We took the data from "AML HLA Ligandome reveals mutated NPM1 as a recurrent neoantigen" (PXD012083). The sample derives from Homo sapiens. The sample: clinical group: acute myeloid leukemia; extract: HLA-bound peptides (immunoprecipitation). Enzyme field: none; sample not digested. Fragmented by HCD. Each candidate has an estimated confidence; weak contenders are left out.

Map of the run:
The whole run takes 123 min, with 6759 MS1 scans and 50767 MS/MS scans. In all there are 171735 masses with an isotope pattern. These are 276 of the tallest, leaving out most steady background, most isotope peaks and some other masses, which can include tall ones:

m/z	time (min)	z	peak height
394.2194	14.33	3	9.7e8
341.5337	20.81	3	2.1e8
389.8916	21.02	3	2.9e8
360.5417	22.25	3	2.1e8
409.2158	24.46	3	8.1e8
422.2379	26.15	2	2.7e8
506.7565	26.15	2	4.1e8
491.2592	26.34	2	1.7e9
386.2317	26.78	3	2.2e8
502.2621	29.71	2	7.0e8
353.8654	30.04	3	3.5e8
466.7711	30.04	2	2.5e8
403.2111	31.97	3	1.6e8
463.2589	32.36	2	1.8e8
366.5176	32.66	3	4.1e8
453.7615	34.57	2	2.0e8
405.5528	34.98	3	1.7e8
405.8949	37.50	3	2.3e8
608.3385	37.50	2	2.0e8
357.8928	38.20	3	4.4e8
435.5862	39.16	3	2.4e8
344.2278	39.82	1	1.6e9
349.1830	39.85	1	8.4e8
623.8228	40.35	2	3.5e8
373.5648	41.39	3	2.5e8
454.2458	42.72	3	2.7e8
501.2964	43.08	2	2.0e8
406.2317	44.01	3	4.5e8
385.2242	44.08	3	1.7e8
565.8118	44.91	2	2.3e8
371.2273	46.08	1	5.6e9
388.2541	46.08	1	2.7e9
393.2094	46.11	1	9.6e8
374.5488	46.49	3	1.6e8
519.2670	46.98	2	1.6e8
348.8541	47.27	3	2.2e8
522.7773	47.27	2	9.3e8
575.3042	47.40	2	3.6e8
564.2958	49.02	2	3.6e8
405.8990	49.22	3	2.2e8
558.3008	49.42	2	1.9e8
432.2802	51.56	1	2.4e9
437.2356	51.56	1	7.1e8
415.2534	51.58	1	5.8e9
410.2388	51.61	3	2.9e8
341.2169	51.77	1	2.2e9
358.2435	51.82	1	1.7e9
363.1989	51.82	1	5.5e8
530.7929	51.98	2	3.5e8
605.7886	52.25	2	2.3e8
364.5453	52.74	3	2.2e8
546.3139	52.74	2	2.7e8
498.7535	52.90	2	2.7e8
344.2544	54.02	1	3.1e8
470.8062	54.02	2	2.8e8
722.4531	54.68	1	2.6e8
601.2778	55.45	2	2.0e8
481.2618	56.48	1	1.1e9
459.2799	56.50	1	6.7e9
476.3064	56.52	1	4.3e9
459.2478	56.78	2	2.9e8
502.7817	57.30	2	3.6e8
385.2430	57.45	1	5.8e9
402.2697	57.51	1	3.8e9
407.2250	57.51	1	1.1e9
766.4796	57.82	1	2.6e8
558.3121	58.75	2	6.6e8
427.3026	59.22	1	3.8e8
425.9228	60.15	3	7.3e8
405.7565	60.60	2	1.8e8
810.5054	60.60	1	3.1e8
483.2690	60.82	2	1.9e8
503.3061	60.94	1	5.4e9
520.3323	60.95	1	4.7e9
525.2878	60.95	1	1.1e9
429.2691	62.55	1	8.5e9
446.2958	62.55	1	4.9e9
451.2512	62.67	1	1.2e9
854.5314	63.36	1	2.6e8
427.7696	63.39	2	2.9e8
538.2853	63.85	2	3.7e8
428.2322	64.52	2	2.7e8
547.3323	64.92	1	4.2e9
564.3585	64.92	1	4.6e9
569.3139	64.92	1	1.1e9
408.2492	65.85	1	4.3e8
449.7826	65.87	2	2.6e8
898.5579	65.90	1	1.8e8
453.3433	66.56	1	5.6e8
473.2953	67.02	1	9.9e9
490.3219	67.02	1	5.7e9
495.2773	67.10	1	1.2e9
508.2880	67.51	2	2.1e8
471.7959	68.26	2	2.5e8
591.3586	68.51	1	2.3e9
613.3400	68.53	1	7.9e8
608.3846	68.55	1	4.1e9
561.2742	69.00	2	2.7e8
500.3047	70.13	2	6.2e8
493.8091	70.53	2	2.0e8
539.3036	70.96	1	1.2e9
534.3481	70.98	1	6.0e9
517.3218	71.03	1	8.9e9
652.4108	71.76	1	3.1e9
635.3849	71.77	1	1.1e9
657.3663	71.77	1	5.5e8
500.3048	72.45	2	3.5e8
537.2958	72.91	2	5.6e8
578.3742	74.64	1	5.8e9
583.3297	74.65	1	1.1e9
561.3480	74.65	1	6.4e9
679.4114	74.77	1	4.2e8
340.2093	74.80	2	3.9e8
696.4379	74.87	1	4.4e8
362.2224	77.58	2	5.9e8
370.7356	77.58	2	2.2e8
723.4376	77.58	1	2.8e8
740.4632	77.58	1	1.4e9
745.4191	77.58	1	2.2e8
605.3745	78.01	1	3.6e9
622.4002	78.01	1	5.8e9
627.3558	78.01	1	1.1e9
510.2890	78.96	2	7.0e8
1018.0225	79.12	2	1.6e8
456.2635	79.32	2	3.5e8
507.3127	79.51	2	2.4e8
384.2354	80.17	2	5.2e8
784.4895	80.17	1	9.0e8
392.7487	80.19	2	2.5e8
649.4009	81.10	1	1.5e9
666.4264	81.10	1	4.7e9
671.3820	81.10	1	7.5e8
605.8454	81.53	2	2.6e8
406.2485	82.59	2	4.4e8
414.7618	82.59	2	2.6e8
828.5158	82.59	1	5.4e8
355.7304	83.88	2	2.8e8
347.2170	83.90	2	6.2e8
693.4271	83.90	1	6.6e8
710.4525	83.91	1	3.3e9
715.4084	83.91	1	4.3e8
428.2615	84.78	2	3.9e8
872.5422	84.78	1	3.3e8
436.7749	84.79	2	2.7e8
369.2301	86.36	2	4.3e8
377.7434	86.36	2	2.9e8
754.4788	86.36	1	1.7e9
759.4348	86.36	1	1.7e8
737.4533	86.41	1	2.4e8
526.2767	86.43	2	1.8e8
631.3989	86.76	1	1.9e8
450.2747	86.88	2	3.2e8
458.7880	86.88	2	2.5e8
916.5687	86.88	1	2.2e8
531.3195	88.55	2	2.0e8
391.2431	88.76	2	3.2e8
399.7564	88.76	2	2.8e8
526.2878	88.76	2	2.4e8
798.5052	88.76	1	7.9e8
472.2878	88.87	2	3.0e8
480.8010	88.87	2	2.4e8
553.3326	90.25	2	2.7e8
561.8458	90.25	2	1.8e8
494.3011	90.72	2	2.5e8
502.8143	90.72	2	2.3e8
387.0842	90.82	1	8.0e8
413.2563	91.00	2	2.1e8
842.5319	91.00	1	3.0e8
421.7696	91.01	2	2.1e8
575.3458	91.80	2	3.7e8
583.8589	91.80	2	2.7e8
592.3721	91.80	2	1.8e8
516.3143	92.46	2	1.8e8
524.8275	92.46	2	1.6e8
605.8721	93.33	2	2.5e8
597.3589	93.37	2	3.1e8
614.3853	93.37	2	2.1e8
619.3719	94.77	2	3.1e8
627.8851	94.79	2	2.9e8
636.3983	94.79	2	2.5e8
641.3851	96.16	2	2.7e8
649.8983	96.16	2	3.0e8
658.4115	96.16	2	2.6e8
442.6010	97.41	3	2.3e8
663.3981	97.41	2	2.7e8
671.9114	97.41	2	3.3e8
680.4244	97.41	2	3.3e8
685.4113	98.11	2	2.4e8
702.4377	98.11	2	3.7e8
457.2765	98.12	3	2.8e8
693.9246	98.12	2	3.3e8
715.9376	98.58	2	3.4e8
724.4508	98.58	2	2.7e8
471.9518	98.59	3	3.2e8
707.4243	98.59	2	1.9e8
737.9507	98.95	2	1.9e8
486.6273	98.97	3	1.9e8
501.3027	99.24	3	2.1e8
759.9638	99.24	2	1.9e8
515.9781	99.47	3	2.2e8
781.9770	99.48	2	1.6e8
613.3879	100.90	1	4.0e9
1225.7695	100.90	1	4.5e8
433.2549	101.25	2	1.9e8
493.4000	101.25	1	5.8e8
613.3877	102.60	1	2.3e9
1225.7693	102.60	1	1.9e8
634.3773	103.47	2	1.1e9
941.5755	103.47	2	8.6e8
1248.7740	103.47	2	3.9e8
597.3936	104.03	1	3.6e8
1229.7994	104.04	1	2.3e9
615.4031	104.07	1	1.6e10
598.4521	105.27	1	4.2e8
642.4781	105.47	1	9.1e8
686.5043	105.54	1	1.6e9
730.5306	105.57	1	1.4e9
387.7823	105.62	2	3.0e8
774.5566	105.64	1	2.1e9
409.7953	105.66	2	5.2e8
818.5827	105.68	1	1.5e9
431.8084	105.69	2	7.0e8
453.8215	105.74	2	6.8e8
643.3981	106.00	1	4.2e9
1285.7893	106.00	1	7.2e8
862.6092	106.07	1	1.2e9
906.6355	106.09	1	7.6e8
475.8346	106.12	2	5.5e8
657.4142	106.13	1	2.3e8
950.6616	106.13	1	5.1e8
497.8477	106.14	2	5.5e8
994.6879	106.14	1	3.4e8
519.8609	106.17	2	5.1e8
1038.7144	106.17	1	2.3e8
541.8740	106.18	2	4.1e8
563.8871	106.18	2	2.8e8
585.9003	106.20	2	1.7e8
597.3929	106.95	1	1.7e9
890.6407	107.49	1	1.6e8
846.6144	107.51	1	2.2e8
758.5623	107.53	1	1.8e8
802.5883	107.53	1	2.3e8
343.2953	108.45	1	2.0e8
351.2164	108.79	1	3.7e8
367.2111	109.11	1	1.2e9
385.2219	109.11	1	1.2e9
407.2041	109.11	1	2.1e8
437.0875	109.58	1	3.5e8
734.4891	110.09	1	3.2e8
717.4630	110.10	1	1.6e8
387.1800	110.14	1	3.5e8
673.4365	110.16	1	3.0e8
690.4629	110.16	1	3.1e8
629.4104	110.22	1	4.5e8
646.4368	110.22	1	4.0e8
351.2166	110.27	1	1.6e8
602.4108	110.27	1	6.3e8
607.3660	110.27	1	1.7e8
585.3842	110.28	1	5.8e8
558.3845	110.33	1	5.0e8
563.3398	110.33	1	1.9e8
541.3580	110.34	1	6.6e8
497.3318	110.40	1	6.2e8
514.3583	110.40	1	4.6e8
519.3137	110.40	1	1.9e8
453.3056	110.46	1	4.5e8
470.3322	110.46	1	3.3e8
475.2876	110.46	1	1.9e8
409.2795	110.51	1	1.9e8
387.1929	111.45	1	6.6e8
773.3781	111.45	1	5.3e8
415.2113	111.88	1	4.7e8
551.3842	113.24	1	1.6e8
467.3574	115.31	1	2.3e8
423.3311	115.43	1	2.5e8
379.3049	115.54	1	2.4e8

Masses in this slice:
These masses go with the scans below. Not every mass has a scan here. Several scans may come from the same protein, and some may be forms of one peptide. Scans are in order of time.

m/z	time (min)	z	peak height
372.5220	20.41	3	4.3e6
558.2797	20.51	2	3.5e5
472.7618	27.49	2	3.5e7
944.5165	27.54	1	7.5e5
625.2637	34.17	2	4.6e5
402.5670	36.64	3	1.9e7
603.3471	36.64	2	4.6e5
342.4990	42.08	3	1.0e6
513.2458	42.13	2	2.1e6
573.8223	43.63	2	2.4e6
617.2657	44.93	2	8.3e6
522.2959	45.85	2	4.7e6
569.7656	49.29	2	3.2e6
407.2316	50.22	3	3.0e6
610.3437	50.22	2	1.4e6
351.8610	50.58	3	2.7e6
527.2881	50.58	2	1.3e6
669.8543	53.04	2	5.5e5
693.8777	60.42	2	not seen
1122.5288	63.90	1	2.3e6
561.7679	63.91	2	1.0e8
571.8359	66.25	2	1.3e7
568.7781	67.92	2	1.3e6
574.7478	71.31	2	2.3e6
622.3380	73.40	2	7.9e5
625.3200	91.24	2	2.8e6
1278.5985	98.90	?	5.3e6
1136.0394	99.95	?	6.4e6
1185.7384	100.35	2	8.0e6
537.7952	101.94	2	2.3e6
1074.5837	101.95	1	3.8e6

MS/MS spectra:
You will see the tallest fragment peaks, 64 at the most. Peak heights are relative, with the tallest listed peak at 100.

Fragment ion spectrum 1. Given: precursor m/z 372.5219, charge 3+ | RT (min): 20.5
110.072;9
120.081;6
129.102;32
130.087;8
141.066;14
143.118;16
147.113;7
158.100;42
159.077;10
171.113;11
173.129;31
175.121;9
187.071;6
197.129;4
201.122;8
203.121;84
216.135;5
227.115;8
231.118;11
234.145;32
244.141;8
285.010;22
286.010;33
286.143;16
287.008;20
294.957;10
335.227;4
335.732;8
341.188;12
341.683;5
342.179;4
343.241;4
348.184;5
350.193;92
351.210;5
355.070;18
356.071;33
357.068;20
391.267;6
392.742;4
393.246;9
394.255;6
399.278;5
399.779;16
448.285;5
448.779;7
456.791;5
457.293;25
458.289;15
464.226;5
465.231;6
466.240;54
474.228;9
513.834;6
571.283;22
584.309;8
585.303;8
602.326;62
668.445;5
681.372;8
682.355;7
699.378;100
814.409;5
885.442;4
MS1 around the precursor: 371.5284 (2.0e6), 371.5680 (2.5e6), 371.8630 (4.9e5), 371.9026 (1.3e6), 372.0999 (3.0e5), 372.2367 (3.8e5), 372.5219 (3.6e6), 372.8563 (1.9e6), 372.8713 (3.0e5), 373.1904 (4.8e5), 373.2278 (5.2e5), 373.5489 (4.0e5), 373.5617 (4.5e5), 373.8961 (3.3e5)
Peak annotations:
147.113  y1 +K
234.145  y2 +S
602.326  y5 +PRD
699.378  y6 +P
350.193  y6^2
814.409  y7 +D
885.442  y8 +A
231.118  b2 +MV
129.102  y1-H2O
130.087  y1-NH3
216.135  y2-H2O
585.303  y5-NH3
681.372  y6-H2O
682.355  y6-NH3
341.188  y6-H2O^2
341.683  y6-NH3^2
203.121  a2
143.118  int(VA-CO)
159.077  int(AD-CO)
171.113  int(VA)
187.071  int(AD)
466.240  int(DPPR)
Shortlist:
1. MVADPPRDSK	confident, 99%

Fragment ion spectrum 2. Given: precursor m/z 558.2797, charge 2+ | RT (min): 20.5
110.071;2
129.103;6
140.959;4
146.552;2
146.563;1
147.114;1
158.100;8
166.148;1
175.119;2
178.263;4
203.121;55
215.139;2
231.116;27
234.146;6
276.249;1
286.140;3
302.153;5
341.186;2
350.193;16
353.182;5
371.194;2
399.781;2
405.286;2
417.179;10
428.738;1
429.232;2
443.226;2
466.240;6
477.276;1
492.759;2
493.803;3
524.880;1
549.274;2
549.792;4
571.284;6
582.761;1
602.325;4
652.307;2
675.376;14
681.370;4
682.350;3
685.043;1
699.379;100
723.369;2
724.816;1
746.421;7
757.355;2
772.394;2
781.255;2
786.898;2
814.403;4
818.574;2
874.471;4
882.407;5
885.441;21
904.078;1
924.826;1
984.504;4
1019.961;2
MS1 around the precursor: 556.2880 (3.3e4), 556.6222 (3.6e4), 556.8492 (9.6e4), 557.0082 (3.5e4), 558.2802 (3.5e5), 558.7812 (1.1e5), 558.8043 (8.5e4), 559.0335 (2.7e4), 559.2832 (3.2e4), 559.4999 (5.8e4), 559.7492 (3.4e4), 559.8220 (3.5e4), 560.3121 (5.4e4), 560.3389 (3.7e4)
The same neutral mass as scan 1, at another charge and at about the same time. Recurring here: scan 1's b2, y1, y2, y5, y6, y6^2, y7 and y8.
Peak annotations:
147.114  y1 +K
234.146  y2 +S
602.325  y5 +PRD
699.379  y6 +P
350.193  y6^2
814.403  y7 +D
885.441  y8 +A
443.226  y8^2
984.504  y9 +V
492.759  y9^2
231.116  b2 +MV
302.153  b3 +A
417.179  b4 +D
882.407  b8
129.103  y1-H2O
681.370  y6-H2O
682.350  y6-NH3
341.186  y6-H2O^2
203.121  a2
549.274  parent-H2O^2
286.140  int(VAD)
466.240  int(DPPR)
Shortlist:
1. MVADPPRDSK	confident, 99%

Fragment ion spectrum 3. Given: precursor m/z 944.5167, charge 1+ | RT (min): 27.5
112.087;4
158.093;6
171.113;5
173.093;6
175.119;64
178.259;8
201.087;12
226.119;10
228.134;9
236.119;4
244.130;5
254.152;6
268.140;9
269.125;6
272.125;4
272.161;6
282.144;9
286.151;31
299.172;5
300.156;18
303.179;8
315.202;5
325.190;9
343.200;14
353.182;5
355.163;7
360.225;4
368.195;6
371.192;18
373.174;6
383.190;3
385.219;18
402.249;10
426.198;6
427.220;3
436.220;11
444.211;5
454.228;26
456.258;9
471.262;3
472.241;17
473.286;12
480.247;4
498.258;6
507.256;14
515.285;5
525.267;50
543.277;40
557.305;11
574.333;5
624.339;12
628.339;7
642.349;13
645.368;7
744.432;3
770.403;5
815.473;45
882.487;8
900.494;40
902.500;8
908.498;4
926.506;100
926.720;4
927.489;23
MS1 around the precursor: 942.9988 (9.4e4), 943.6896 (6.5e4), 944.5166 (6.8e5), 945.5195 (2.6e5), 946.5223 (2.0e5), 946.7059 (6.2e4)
Peak annotations:
175.119  y1 +R
303.179  y2 +Q
402.249  y3 +V
473.286  y4 +A
574.333  y5 +T
645.368  y6 +A
744.432  y7 +V
815.473  y8 +A
201.087  b2 +EA
300.156  b3 +V
371.192  b4 +A
472.241  b5 +T
543.277  b6 +A
642.349  b7 +V
770.403  b8 +Q
456.258  y4-NH3
557.305  y5-NH3
628.339  y6-NH3
353.182  b4-H2O
454.228  b5-H2O
525.267  b6-H2O
624.339  b7-H2O
173.093  a2
272.161  a3
343.200  a4
515.285  a6
926.506  parent-H2O
927.489  parent-NH3
171.113  int(AV)
226.119  int(ATA-H2O)
228.134  int(VQ)
244.130  int(ATA)
299.172  int(AVQ)
112.087  R-NH3 immonium
Shortlist:
1. EAVATAVQR	confident, 99%

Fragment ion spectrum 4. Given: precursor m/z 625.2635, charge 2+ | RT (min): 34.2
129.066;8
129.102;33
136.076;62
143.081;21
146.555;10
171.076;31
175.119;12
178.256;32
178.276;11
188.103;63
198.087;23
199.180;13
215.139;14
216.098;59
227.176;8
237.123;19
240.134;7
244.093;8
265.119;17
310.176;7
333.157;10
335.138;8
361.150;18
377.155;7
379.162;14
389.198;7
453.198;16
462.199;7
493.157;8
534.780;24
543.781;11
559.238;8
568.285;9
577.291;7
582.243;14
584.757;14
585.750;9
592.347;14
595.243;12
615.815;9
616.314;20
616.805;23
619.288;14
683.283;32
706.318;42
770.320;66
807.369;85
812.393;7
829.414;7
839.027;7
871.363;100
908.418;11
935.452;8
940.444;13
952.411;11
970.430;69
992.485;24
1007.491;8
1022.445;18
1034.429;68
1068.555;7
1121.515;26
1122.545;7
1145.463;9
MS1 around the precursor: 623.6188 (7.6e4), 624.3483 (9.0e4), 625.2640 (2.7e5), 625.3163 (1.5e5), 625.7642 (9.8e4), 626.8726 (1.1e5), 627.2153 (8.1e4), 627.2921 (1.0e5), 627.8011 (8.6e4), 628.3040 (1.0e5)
Peak annotations:
175.119  y1 +R
453.198  y3 +MM[Oxidation]
582.243  y4 +E
683.283  y5 +T
770.320  y6 +S
871.363  y7 +T
1034.429  y8 +Y
216.098  b2 +NT
379.162  b3 +Y
389.198  y3-CH4SO
619.288  y5-CH4SO
706.318  y6-CH4SO
377.155  y6-NH3^2
807.369  y7-CH4SO
970.430  y8-CH4SO
559.238  y9-H2O^2
198.087  b2-H2O
361.150  b3-H2O
462.199  b4-H2O
188.103  a2
237.123  int(TY-CO)
265.119  int(TY)
136.076  Y immonium
Shortlist:
1. NTYTSTEMM[Oxidation]R	tentative, 55%
2. NTYTSTEM[Oxidation]MR	tentative, 40%

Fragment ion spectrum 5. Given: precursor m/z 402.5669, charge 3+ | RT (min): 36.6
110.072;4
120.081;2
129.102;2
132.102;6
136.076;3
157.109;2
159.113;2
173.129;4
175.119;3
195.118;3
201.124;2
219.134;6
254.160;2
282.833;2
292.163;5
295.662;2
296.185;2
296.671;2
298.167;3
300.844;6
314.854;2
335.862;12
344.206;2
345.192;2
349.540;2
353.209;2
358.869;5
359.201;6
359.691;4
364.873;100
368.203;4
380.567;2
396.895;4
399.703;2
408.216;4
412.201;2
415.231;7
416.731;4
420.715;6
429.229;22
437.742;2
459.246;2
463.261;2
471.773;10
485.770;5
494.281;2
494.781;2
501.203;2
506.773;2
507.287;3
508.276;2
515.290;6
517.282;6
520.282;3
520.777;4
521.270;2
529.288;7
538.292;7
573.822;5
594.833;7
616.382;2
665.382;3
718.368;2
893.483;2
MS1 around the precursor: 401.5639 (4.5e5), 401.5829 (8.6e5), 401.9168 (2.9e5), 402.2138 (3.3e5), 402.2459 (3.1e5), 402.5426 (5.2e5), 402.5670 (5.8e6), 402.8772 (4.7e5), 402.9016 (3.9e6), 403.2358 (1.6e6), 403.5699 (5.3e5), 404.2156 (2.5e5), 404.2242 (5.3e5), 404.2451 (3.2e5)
Peak annotations:
132.102  y1 +L
219.134  y2 +S
616.382  y5 +QRI
893.483  y7 +YN
157.109  b2^2 +RR
295.662  b4^2 +YN
718.368  b5 +Q
359.691  b5^2
437.742  b6^2 +R
494.281  b7^2 +I
201.124  y2-H2O
296.185  b2-NH3
459.246  b3-NH3
429.229  b6-NH3^2
485.770  b7-NH3^2
529.288  b8-NH3^2
396.895  parent-NH3^3
136.076  Y immonium
494.781  b7^2 M+1
Shortlist:
1. RRYNQRISL	confident, 99%

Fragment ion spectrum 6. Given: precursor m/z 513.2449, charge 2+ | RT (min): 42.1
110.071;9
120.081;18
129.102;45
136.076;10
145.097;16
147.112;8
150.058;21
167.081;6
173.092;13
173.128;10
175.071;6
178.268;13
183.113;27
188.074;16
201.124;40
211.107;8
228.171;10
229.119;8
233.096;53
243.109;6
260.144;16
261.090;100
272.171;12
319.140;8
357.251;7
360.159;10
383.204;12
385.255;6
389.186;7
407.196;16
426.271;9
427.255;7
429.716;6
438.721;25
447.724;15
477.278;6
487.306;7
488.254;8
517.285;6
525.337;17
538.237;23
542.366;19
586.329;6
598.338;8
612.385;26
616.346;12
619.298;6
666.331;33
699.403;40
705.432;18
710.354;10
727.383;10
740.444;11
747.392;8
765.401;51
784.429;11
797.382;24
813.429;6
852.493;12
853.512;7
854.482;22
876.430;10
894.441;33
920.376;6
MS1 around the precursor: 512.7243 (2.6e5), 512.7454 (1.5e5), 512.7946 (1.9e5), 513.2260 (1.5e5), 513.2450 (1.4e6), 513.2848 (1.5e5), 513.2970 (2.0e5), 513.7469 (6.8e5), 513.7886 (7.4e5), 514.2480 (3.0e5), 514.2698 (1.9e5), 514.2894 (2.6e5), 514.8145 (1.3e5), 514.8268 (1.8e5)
Peak annotations:
150.058  y1 +M
407.196  y3 +KE
538.237  y4 +M
666.331  y5 +K
765.401  y6 +V
383.204  y6^2
894.441  y7 +E
447.724  y7^2
261.090  b2 +ME
360.159  b3 +V
488.254  b4 +K
619.298  b5 +M
747.392  b6 +K
876.430  b7 +E
438.721  b7^2
389.186  y3-H2O
429.716  b7-H2O^2
233.096  a2
201.124  int(EV-CO)
211.107  int(EV-H2O)
228.171  int(VK)
229.119  int(EV)
260.144  int(KM)
487.306  int(VKMK)
Shortlist:
1. MEVKMKEM	confident, 99%
Another precursor seems to contribute: TANQVQIPR (2+, m/z 513.79): b2 173.092, y2 272.171, y3 385.255, y5 612.385, y6 740.444, y7 854.482

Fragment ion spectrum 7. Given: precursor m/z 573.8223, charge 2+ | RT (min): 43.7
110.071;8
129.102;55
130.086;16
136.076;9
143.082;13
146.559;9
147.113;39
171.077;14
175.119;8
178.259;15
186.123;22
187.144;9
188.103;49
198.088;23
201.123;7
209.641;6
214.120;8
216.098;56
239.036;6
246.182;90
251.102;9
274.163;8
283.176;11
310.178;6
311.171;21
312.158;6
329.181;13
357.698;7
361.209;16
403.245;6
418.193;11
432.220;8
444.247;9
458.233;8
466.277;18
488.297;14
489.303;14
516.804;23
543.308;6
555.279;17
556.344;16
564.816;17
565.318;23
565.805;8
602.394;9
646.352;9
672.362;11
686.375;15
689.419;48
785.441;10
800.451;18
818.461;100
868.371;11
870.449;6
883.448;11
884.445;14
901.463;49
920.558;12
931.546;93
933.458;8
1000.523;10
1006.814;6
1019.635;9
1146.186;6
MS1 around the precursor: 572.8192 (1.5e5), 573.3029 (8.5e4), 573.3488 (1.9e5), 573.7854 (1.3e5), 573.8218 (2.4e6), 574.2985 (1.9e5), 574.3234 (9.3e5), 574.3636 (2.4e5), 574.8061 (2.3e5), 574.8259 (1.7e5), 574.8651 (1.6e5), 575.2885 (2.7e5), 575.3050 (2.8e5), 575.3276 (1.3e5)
Peak annotations:
147.113  y1 +K
246.182  y2 +V
361.209  y3 +D
489.303  y4 +K
602.394  y5 +L
689.419  y6 +S
818.461  y7 +E
931.546  y8 +I
466.277  y8^2
516.804  y9^2 +T
216.098  b2 +NT
329.181  b3 +I
901.463  b8
1000.523  b9 +V
129.102  y1-H2O
130.086  y1-NH3
800.451  y7-H2O
198.088  b2-H2O
311.171  b3-H2O
312.158  b3-NH3
883.448  b8-H2O
884.445  b8-NH3
188.103  a2
564.816  parent-H2O^2
201.123  int(SL)
444.247  int(SLKD)
565.318  parent-H2O^2 M+1
Shortlist:
1. NTIESLKDVK	confident, 99%

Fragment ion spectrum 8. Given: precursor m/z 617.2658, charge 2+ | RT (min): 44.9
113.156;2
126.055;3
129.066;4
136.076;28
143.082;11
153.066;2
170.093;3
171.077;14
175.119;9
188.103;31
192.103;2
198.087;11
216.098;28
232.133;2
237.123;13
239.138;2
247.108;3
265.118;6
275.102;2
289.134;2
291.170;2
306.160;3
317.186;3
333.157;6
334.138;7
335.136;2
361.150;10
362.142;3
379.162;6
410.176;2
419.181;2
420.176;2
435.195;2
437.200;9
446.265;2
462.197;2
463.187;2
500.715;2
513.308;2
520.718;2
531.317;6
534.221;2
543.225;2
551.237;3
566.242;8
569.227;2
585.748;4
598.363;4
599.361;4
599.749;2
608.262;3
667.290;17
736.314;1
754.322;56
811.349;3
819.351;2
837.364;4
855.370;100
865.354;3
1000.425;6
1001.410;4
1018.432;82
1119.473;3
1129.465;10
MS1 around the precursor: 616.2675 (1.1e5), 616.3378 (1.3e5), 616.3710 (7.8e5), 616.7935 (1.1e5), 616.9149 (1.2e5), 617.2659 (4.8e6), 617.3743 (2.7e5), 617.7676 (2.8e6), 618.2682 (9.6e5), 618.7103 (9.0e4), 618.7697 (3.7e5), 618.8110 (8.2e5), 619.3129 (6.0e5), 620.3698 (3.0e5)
Peak annotations:
175.119  y1 +R
306.160  y2 +M
437.200  y3 +M
566.242  y4 +E
667.290  y5 +T
754.322  y6 +S
855.370  y7 +T
1018.432  y8 +Y
1119.473  y9 +T
216.098  b2 +NT
379.162  b3 +Y
289.134  y2-NH3
420.176  y3-NH3
736.314  y6-H2O
837.364  y7-H2O
419.181  y7-H2O^2
1000.425  y8-H2O
1001.410  y8-NH3
500.715  y8-H2O^2
551.237  y9-H2O^2
198.087  b2-H2O
361.150  b3-H2O
462.197  b4-H2O
463.187  b4-NH3
188.103  a2
608.262  parent-H2O^2
237.123  int(TY-CO)
247.108  int(TY-H2O)
265.118  int(TY)
136.076  Y immonium
Shortlist:
1. NTYTSTEMMR	confident, 99%

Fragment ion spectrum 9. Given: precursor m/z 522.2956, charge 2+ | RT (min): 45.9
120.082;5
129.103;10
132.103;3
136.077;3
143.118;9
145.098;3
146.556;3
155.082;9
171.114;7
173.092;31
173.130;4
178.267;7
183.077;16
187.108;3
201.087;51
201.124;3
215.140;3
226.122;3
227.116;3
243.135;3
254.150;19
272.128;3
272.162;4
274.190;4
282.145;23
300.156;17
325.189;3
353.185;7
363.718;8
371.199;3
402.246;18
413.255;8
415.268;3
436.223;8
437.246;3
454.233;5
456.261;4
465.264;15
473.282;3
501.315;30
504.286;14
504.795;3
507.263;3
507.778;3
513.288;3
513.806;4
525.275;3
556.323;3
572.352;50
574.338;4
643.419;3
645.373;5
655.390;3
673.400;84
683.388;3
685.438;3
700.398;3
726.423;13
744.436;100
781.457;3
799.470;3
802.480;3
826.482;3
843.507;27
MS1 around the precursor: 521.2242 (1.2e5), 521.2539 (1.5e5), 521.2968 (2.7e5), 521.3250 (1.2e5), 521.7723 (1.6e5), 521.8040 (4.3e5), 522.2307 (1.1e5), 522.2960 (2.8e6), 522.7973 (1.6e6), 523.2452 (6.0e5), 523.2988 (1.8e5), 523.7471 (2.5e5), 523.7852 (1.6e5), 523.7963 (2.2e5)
Compared with scan 3, the neutral mass is about 99.07 Da heavier. The peaks in common include scan 3's b2 and b3. Moved by the same mass: that scan's y1 to 274.190 (y2 here), y2 to 402.246 (y3 here), y3 to 501.315 (y4 here), y4 to 572.352 (y5 here), y5 to 673.400 (y6 here).
Peak annotations:
274.190  y2 +RV
402.246  y3 +Q
501.315  y4 +V
572.352  y5 +A
673.400  y6 +T
744.436  y7 +A
843.507  y8 +V
201.087  b2 +EA
300.156  b3 +V
655.390  y6-H2O
726.423  y7-H2O
363.718  y7-H2O^2
826.482  y8-NH3
413.255  y8-H2O^2
183.077  b2-H2O
282.145  b3-H2O
353.185  b4-H2O
454.233  b5-H2O
173.092  a2
272.162  a3
513.288  parent-H2O^2
143.118  int(AV-CO)
171.114  int(AV)
Shortlist:
1. EAVATAVQRV	confident, 99%

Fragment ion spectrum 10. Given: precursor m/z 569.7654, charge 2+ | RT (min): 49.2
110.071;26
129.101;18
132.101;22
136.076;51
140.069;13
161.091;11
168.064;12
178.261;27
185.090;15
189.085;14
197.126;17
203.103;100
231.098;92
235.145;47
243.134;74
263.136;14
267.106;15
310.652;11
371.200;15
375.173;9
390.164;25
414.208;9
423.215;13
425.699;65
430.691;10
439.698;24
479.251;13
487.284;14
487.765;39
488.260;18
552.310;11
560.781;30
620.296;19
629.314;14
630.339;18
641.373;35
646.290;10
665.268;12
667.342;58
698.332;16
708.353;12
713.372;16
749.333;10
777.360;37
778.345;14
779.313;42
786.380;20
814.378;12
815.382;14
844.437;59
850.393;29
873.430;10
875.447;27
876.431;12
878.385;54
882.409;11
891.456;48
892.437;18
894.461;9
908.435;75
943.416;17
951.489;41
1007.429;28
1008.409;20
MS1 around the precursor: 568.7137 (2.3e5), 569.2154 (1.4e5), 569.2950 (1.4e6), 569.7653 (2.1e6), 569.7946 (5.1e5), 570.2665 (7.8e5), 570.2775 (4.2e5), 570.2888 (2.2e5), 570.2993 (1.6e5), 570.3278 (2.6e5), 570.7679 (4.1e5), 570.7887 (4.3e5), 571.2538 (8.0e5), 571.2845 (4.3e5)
Peak annotations:
132.101  y1 +L
908.435  y7
231.098  b2 +TE
665.268  b5 +MM[Oxidation]R
779.313  b6 +N
390.164  b6^2
878.385  b7 +V
439.698  b7^2
1007.429  b8 +E
243.134  y2-H2O
844.437  y7-CH4SO
430.691  b7-H2O^2
203.103  a2
850.393  a7
Shortlist:
1. TEMM[Oxidation]RNVEL	tentative, 60%
2. TEM[Oxidation]MRNVEL	doubtful, 35%

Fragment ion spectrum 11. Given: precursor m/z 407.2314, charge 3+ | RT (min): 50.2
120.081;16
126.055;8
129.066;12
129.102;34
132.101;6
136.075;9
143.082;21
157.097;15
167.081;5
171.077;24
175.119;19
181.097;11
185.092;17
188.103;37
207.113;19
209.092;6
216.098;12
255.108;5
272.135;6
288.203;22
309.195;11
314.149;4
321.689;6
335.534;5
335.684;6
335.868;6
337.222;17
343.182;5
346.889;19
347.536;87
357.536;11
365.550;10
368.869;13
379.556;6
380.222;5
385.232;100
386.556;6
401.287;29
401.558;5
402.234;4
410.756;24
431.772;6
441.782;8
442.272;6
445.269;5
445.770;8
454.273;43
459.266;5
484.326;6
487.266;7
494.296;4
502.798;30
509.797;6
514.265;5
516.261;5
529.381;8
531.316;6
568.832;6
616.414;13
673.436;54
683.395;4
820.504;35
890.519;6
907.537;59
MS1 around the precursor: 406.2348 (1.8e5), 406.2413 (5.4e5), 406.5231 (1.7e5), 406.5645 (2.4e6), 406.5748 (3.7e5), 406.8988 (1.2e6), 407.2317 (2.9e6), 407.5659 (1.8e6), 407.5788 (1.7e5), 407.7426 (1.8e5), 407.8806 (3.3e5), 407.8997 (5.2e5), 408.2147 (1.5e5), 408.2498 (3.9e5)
Peak annotations:
175.119  y1 +R
288.203  y2 +I
401.287  y3 +I
529.381  y4 +K
616.414  y5 +S
673.436  y6 +G
337.222  y6^2
820.504  y7 +F
410.756  y7^2
907.537  y8 +S
454.273  y8^2
502.798  y9^2 +P
335.534  y9^3
216.098  b2 +NT
445.269  y8-H2O^2
188.103  a2
401.558  parent-NH3^3
157.097  int(PS-CO)
167.081  int(PS-H2O)
185.092  int(PS)
120.081  F immonium
335.868  y9^3 M+1
Shortlist:
1. NTPSFGSKIIR	confident, 99%

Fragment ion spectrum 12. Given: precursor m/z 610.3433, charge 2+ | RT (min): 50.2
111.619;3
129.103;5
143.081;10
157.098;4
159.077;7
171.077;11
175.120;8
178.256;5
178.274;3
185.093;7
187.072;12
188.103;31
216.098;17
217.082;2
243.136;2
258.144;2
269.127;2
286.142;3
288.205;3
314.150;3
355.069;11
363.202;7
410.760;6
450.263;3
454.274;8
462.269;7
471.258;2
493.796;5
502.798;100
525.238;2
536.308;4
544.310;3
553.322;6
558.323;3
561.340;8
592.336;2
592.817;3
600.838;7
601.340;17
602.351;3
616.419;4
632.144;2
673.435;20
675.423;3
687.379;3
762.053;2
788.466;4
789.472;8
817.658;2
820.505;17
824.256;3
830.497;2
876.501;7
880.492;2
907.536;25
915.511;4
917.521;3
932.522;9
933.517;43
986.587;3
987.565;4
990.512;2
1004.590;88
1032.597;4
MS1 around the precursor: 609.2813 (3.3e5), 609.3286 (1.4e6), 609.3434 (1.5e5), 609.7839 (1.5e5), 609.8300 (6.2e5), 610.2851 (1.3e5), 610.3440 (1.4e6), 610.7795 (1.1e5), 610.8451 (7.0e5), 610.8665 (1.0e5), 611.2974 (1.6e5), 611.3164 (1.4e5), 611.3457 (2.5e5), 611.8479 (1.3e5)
Same neutral mass as scan 11, in a different charge state and at about the same time. Recurring here: scan 11's y2, y5, y6, y7, y7^2, y8, y8^2 and y9^2.
Peak annotations:
175.120  y1 +R
288.205  y2 +I
616.419  y5 +SKI
673.435  y6 +G
820.505  y7 +F
410.760  y7^2
907.536  y8 +S
454.274  y8^2
1004.590  y9 +P
502.798  y9^2
553.322  y10^2 +T
216.098  b2 +NT
986.587  y9-H2O
987.565  y9-NH3
493.796  y9-H2O^2
544.310  y10-H2O^2
188.103  a2
601.340  parent-H2O^2
157.098  int(PS-CO)
185.093  int(PS)
286.142  int(TPS)
Shortlist:
1. NTPSFGSKIIR	confident, 99%

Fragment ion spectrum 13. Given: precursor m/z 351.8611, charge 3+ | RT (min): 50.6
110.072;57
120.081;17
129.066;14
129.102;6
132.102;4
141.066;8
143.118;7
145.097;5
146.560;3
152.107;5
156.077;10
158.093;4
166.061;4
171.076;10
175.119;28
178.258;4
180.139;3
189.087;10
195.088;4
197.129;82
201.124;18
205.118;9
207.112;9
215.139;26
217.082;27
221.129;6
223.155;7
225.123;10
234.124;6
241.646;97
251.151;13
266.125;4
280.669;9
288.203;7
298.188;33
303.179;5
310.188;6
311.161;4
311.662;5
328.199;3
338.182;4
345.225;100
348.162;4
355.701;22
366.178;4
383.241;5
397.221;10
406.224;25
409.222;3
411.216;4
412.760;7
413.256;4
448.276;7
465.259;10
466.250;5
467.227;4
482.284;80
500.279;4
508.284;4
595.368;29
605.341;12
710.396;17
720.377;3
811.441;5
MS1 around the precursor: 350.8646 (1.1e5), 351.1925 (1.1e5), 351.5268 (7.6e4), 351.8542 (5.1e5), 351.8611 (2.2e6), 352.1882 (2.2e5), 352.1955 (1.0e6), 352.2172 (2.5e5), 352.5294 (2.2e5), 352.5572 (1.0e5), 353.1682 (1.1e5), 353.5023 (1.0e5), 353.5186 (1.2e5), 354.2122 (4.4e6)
Peak annotations:
175.119  y1 +R
288.203  y2 +L
345.225  y3 +G
482.284  y4 +H
241.646  y4^2
595.368  y5 +L
298.188  y5^2
710.396  y6 +D
355.701  y6^2
811.441  y7 +T
406.224  y7^2
158.093  y1-NH3
328.199  y3-NH3
465.259  y4-NH3
397.221  y7-H2O^2
225.123  b2-H2O
215.139  a2
189.087  int(TD-CO)
195.088  int(HG)
217.082  int(TD)
223.155  int(LH-CO)
251.151  int(LH)
366.178  int(DLH)
467.227  int(TDLH)
110.072  H immonium
Shortlist:
1. ELTDLHGLR	confident, 99%

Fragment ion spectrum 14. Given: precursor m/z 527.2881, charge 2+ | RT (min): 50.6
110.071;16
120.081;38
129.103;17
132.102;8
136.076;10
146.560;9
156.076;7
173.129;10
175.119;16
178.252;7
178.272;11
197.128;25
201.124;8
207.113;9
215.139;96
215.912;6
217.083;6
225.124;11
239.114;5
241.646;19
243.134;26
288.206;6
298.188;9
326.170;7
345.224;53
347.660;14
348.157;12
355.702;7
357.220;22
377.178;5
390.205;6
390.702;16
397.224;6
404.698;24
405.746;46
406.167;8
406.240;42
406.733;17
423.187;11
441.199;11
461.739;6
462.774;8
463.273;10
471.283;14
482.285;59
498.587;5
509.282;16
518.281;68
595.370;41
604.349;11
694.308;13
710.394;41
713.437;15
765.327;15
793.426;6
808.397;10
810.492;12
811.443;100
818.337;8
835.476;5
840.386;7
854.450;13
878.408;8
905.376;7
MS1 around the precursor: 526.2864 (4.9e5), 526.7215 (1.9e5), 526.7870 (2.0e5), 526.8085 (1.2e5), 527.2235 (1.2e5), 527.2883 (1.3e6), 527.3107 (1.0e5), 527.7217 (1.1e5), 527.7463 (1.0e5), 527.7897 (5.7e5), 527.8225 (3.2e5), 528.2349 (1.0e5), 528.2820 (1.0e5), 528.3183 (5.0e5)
The same neutral mass as scan 13, at another charge and at about the same time. The peaks in common include scan 13's y3, y4, y4^2, y5, y5^2, y6, y6^2 and y7.
Peak annotations:
175.119  y1 +R
288.206  y2 +L
345.224  y3 +G
482.285  y4 +H
241.646  y4^2
595.370  y5 +L
298.188  y5^2
710.394  y6 +D
355.702  y6^2
811.443  y7 +T
462.774  y8^2 +L
243.134  b2 +EL
793.426  y7-H2O
397.224  y7-H2O^2
225.124  b2-H2O
326.170  b3-H2O
441.199  b4-H2O
215.139  a2
518.281  parent-H2O^2
217.083  int(TD)
110.071  H immonium
Shortlist:
1. ELTDLHGLR	confident, 99%

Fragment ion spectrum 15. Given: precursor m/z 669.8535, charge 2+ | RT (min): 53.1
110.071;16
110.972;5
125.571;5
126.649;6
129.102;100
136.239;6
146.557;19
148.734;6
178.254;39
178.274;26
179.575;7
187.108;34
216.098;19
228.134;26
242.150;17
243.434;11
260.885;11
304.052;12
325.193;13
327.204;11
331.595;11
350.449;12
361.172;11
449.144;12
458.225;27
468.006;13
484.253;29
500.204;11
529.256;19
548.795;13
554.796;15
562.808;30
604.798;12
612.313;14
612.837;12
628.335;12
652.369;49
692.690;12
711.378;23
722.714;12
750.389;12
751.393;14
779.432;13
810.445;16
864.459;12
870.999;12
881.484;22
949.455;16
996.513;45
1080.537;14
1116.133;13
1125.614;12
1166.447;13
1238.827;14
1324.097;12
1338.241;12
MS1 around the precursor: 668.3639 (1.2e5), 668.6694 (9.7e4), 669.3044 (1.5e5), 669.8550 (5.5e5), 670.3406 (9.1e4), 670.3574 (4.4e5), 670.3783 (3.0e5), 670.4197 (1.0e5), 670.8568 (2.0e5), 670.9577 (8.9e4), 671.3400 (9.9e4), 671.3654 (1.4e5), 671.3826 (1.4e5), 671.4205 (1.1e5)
Peak annotations:
484.253  y4
612.313  y5 +Q
711.378  y6 +V
810.445  y7 +V
881.484  y8 +A
996.513  y9 +D
562.808  y10^2 +K
458.225  b4
529.256  b5 +A
628.335  b6 +V
242.150  y2-H2O
864.459  y8-NH3
187.108  a2
327.204  int(VVQ)
110.071  H immonium
Shortlist:
1. DVKDAVVQHSQL	confident, 99%

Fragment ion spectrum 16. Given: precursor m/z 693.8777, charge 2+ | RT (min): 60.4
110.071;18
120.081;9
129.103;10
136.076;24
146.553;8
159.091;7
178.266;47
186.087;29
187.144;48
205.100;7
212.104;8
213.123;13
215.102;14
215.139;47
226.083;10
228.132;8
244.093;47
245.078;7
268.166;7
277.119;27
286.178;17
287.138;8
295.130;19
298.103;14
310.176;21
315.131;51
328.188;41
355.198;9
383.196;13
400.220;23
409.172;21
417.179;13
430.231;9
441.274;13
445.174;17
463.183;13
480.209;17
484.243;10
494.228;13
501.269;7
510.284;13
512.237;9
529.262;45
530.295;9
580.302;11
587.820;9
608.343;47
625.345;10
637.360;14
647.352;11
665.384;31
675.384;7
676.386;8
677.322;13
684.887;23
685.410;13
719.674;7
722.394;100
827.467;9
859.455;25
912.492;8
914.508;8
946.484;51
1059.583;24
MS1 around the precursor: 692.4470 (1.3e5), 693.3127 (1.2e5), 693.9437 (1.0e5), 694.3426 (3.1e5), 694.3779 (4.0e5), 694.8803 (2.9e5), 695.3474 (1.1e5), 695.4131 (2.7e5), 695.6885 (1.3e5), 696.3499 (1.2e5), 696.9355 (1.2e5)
Peak annotations:
213.123  y2 +PP
625.345  y5 +QQR
722.394  y6 +P
859.455  y7 +H
430.231  y7^2
946.484  y8 +S
1059.583  y9 +L
530.295  y9^2
637.360  y11^2 +TL
215.102  b2 +[Acetyl]-AT
328.188  b3 +L
441.274  b4 +L
587.820  b10^2
310.176  b3-H2O
510.284  b5-H2O
647.352  b6-H2O
110.071  H immonium
Shortlist:
1. [Acetyl]-ATLLSHPQQRPP	confident, 99%

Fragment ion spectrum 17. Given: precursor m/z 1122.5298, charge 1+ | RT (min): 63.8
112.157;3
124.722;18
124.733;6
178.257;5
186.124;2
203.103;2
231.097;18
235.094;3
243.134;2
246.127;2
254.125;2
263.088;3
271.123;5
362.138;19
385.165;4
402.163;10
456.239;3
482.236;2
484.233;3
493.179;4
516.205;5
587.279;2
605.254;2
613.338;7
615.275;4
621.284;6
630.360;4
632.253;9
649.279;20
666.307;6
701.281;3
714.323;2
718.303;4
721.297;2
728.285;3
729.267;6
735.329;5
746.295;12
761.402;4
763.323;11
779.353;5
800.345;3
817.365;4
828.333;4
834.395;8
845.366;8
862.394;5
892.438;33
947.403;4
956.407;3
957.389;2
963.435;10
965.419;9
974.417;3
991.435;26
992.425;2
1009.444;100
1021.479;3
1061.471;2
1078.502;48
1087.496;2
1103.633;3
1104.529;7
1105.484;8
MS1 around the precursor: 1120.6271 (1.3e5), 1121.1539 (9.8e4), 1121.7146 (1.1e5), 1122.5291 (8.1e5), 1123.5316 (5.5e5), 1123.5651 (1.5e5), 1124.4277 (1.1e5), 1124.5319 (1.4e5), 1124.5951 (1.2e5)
Peak annotations:
630.360  y5
761.402  y6 +M
892.438  y7 +M
1021.479  y8 +E
231.097  b2 +TE
362.138  b3 +M
493.179  b4 +M
649.279  b5 +R
763.323  b6 +N
862.394  b7 +V
991.435  b8 +E
243.134  y2-H2O
613.338  y5-NH3
632.253  b5-NH3
746.295  b6-NH3
845.366  b7-NH3
974.417  b8-NH3
203.103  a2
621.284  a5
735.329  a6
834.395  a7
963.435  a8
1104.529  parent-H2O
Shortlist:
1. TEMMRNVEL	confident, 99%

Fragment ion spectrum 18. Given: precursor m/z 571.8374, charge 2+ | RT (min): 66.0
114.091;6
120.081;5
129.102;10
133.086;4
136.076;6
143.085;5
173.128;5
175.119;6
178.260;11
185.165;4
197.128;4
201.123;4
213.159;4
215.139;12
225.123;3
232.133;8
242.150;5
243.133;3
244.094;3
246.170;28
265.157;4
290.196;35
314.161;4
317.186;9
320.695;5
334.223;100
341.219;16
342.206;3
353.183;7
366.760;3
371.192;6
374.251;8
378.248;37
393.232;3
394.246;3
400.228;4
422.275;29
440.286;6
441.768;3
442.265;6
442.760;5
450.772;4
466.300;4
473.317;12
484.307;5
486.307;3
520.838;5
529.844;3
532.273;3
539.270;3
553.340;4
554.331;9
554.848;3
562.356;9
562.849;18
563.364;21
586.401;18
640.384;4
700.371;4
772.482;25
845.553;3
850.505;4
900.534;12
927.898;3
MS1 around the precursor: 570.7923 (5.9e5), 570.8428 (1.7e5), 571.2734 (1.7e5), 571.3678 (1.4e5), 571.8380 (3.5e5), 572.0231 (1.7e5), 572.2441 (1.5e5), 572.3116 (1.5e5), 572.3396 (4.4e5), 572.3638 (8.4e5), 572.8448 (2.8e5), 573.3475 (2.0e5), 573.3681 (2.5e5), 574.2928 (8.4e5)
Peak annotations:
175.119  y1 +R
374.251  y3 +AK
473.317  y4 +V
586.401  y5 +L
772.482  y6 +W
900.534  y7 +Q
450.772  y7^2
243.133  b2 +EL
371.192  b3 +Q
442.265  y7-NH3^2
225.123  b2-H2O
353.183  b3-H2O
215.139  a2
Shortlist:
1. ELQWLVAKR	confident, 99%

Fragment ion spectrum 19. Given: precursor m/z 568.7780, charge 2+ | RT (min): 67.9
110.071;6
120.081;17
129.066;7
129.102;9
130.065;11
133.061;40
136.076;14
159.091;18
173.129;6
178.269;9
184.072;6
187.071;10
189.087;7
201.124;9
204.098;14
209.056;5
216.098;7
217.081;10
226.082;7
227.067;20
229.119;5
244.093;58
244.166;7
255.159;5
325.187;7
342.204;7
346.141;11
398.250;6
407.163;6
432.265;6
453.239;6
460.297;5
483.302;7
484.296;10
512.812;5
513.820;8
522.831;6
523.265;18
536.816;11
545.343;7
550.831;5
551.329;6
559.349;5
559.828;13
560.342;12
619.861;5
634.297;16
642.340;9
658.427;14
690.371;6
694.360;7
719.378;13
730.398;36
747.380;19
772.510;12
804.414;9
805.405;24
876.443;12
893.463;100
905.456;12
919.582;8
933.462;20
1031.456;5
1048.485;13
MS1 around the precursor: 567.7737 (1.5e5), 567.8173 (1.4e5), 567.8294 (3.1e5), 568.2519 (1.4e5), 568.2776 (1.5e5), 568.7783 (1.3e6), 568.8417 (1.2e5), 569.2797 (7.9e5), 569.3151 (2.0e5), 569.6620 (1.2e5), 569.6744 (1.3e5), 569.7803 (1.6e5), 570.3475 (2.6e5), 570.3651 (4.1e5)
Peak annotations:
204.098  y2 +NA
730.398  y6
893.463  y7 +Y
244.093  b2 +DQ
407.163  b3 +Y
634.297  b5 +AR
747.380  b6 +I
933.462  b7 +W
187.071  y2-NH3
642.340  y5-NH3
876.443  y7-NH3
226.082  b2-H2O
227.067  b2-NH3
216.098  a2
136.076  Y immonium
159.091  W immonium
Shortlist:
1. DQYARIWNA	confident, 99%

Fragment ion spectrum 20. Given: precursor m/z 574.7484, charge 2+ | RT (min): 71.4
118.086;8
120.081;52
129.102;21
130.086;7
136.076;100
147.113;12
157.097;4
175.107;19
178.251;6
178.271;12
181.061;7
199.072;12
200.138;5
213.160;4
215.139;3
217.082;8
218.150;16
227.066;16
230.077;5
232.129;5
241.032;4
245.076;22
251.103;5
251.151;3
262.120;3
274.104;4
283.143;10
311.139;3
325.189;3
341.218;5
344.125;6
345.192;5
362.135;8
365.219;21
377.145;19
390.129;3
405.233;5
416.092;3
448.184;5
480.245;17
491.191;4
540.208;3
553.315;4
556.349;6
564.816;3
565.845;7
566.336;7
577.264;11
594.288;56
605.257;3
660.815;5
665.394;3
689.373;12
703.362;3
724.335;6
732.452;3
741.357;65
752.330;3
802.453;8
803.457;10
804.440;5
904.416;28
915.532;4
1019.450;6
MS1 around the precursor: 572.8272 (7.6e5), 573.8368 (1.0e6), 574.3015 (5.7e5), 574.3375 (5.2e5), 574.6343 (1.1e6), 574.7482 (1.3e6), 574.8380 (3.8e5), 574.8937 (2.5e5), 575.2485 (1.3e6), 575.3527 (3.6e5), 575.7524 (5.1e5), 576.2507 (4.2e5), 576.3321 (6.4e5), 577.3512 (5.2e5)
Peak annotations:
147.113  y1 +K
218.150  y2 +A
365.219  y3 +F
480.245  y4 +D
594.288  y5 +N
741.357  y6 +F
904.416  y7 +Y
1019.450  y8 +D
245.076  b2 +ED
129.102  y1-H2O
130.086  y1-NH3
200.138  y2-H2O
577.264  y5-NH3
724.335  y6-NH3
227.066  b2-H2O
390.129  b3-H2O
217.082  a2
230.077  int(ND)
262.120  int(FN)
283.143  int(YF-CO)
311.139  int(YF)
377.145  int(FND)
448.184  int(NDFA)
540.208  int(DYFN)
120.081  F immonium
136.076  Y immonium
Shortlist:
1. EDYFNDFAK	confident, 99%

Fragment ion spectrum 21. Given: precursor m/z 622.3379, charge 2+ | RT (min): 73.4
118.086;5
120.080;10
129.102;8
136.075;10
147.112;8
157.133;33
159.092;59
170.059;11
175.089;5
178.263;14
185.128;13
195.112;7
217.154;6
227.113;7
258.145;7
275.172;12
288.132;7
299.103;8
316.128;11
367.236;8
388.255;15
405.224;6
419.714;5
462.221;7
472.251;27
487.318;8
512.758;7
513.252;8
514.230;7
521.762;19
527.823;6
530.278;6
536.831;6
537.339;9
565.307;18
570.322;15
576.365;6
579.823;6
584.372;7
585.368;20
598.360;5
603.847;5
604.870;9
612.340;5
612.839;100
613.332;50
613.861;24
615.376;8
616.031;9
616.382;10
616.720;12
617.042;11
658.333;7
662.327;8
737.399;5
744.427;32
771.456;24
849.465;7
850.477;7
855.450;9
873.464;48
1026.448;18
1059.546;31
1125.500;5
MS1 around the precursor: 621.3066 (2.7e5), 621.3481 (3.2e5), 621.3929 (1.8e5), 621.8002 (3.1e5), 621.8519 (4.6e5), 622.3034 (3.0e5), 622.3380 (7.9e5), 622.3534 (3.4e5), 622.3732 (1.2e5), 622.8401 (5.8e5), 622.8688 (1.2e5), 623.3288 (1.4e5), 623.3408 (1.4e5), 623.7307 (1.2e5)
Peak annotations:
147.112  y1 +K
275.172  y2 +Q
388.255  y3 +L
487.318  y4 +V
615.376  y5 +Q
744.427  y6 +E
873.464  y7 +E
1059.546  y8 +W
530.278  y8^2
185.128  b2 +AL
129.102  y1-H2O
258.145  y2-NH3
598.360  y5-NH3
855.450  y7-H2O
521.762  y8-NH3^2
157.133  a2
613.332  parent-H2O^2
159.092  W immonium
Shortlist:
1. ALWEEQVLQK	confident, 99%

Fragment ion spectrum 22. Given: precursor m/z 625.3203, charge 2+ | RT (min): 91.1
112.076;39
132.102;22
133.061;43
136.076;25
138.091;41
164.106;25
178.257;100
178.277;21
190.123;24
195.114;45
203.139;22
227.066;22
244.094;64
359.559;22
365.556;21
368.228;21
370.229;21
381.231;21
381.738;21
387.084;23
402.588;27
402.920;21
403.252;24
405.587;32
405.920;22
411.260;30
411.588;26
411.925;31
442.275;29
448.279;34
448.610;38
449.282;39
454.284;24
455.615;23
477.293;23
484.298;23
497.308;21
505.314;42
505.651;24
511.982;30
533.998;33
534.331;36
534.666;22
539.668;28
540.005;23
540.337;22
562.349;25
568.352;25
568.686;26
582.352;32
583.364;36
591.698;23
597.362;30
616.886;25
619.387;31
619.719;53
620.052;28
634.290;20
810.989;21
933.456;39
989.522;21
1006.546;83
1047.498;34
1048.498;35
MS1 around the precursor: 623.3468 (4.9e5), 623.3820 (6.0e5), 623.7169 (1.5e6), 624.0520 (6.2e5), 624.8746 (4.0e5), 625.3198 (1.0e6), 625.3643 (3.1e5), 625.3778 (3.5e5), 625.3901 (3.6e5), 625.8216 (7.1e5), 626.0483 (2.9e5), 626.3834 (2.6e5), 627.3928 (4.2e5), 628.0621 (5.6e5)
Against scan 19, this peptide measures about 113.08 Da heavier. The peaks in common include that scan's b2, b5 and b7. Moved by the same mass: that scan's y7 to 1006.546 (y8 here).
Peak annotations:
132.102  y1 +L
203.139  y2 +A
1006.546  y8
244.094  b2 +DQ
634.290  b5 +YAR
933.456  b7 +IW
1047.498  b8 +N
989.522  y8-NH3
227.066  b2-NH3
136.076  Y immonium
1048.498  b8 M+1
Shortlist:
1. DQYARIWNAL	confident, 99%

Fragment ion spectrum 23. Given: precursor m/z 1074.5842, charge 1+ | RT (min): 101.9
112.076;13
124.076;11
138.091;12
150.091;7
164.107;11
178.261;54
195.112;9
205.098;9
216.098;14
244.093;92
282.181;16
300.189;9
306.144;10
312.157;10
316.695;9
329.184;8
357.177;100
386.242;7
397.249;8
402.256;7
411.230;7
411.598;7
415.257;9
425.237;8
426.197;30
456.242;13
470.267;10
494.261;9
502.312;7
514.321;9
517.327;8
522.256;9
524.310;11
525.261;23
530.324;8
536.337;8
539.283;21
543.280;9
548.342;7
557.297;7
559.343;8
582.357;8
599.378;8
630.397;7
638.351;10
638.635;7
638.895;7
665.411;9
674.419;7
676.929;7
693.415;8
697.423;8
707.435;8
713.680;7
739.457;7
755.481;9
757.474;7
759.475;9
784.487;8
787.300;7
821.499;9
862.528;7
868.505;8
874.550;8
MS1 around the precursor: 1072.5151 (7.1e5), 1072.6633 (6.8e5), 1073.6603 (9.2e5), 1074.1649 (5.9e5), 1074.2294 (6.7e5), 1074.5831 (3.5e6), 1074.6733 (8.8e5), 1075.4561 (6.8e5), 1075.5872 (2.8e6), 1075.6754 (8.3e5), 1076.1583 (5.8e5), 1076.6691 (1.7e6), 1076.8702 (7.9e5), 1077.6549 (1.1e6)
Peak annotations:
205.098  y1 +W
306.144  y2 +T
244.093  b2 +NE
357.177  b3 +I
456.242  b4 +V
543.280  b5 +S
525.261  b5-H2O
638.351  b6-H2O
216.098  a2
329.184  a3
415.257  int(SLLT)
Shortlist:
1. NEIVSLLTW	confident, 98%

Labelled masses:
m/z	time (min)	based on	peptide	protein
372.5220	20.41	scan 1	MVADPPRDSK	SLC1A5
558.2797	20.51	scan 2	MVADPPRDSK	SLC1A5
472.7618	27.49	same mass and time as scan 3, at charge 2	EAVATAVQR	EXOC3
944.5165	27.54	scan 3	EAVATAVQR	EXOC3
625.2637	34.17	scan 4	NTYTSTEMM[Oxidation]R (site uncertain)	EXOC3
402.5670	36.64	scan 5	RRYNQRISL	ABRAXAS2
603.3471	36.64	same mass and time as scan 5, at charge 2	RRYNQRISL	ABRAXAS2
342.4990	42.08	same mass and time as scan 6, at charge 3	MEVKMKEM	THAP11
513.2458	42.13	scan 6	MEVKMKEM	THAP11
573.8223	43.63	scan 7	NTIESLKDVK	EXOC3
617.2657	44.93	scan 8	NTYTSTEMMR	EXOC3
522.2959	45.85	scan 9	EAVATAVQRV	EXOC3
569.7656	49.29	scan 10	TEMM[Oxidation]RNVEL (site uncertain)	EXOC3
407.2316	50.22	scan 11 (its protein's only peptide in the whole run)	NTPSFGSKIIR	POLD2 (rests on one peptide)
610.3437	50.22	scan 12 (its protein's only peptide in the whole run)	NTPSFGSKIIR	POLD2 (rests on one peptide)
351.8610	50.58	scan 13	ELTDLHGLR	UNC13D
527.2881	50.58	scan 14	ELTDLHGLR	UNC13D
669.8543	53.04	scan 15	DVKDAVVQHSQL	EXOC3
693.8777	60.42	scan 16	[Acetyl]-ATLLSHPQQRPP	UNC13D
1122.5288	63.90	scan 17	TEMMRNVEL	EXOC3
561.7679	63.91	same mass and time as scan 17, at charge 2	TEMMRNVEL	EXOC3
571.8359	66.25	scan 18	ELQWLVAKR	UNC13D
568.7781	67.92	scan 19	DQYARIWNA	HEATR6
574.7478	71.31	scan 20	EDYFNDFAK	EXOC3
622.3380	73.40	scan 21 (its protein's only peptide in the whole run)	ALWEEQVLQK	TIMM29 (rests on one peptide)
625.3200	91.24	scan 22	DQYARIWNAL	HEATR6
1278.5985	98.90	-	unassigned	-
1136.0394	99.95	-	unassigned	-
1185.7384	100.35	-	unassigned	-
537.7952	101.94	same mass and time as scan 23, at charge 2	NEIVSLLTW	EXOC3
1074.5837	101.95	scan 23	NEIVSLLTW	EXOC3

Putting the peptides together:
- Scans 3, 4, 7, 8, 9, 10, 15, 17, 20 and 23: 8 peptides of Exocyst complex component 3 (EXOC3, O60645). These scans cover residues 7-16, 91-109, 334-342, 345-358 and 577-585 of its 745 residues.
- Scans 13, 14, 16 and 18: 3 peptides of Protein unc-13 homolog D (UNC13D, Q70J99). These scans cover residues 2-13, 219-227 and 528-536 of its 1090 residues.
- Scans 19 and 22: 2 peptides of HEAT repeat-containing protein 6 (HEATR6, Q6AI08). These scans cover residues 1037-1046 of its 1181 residues.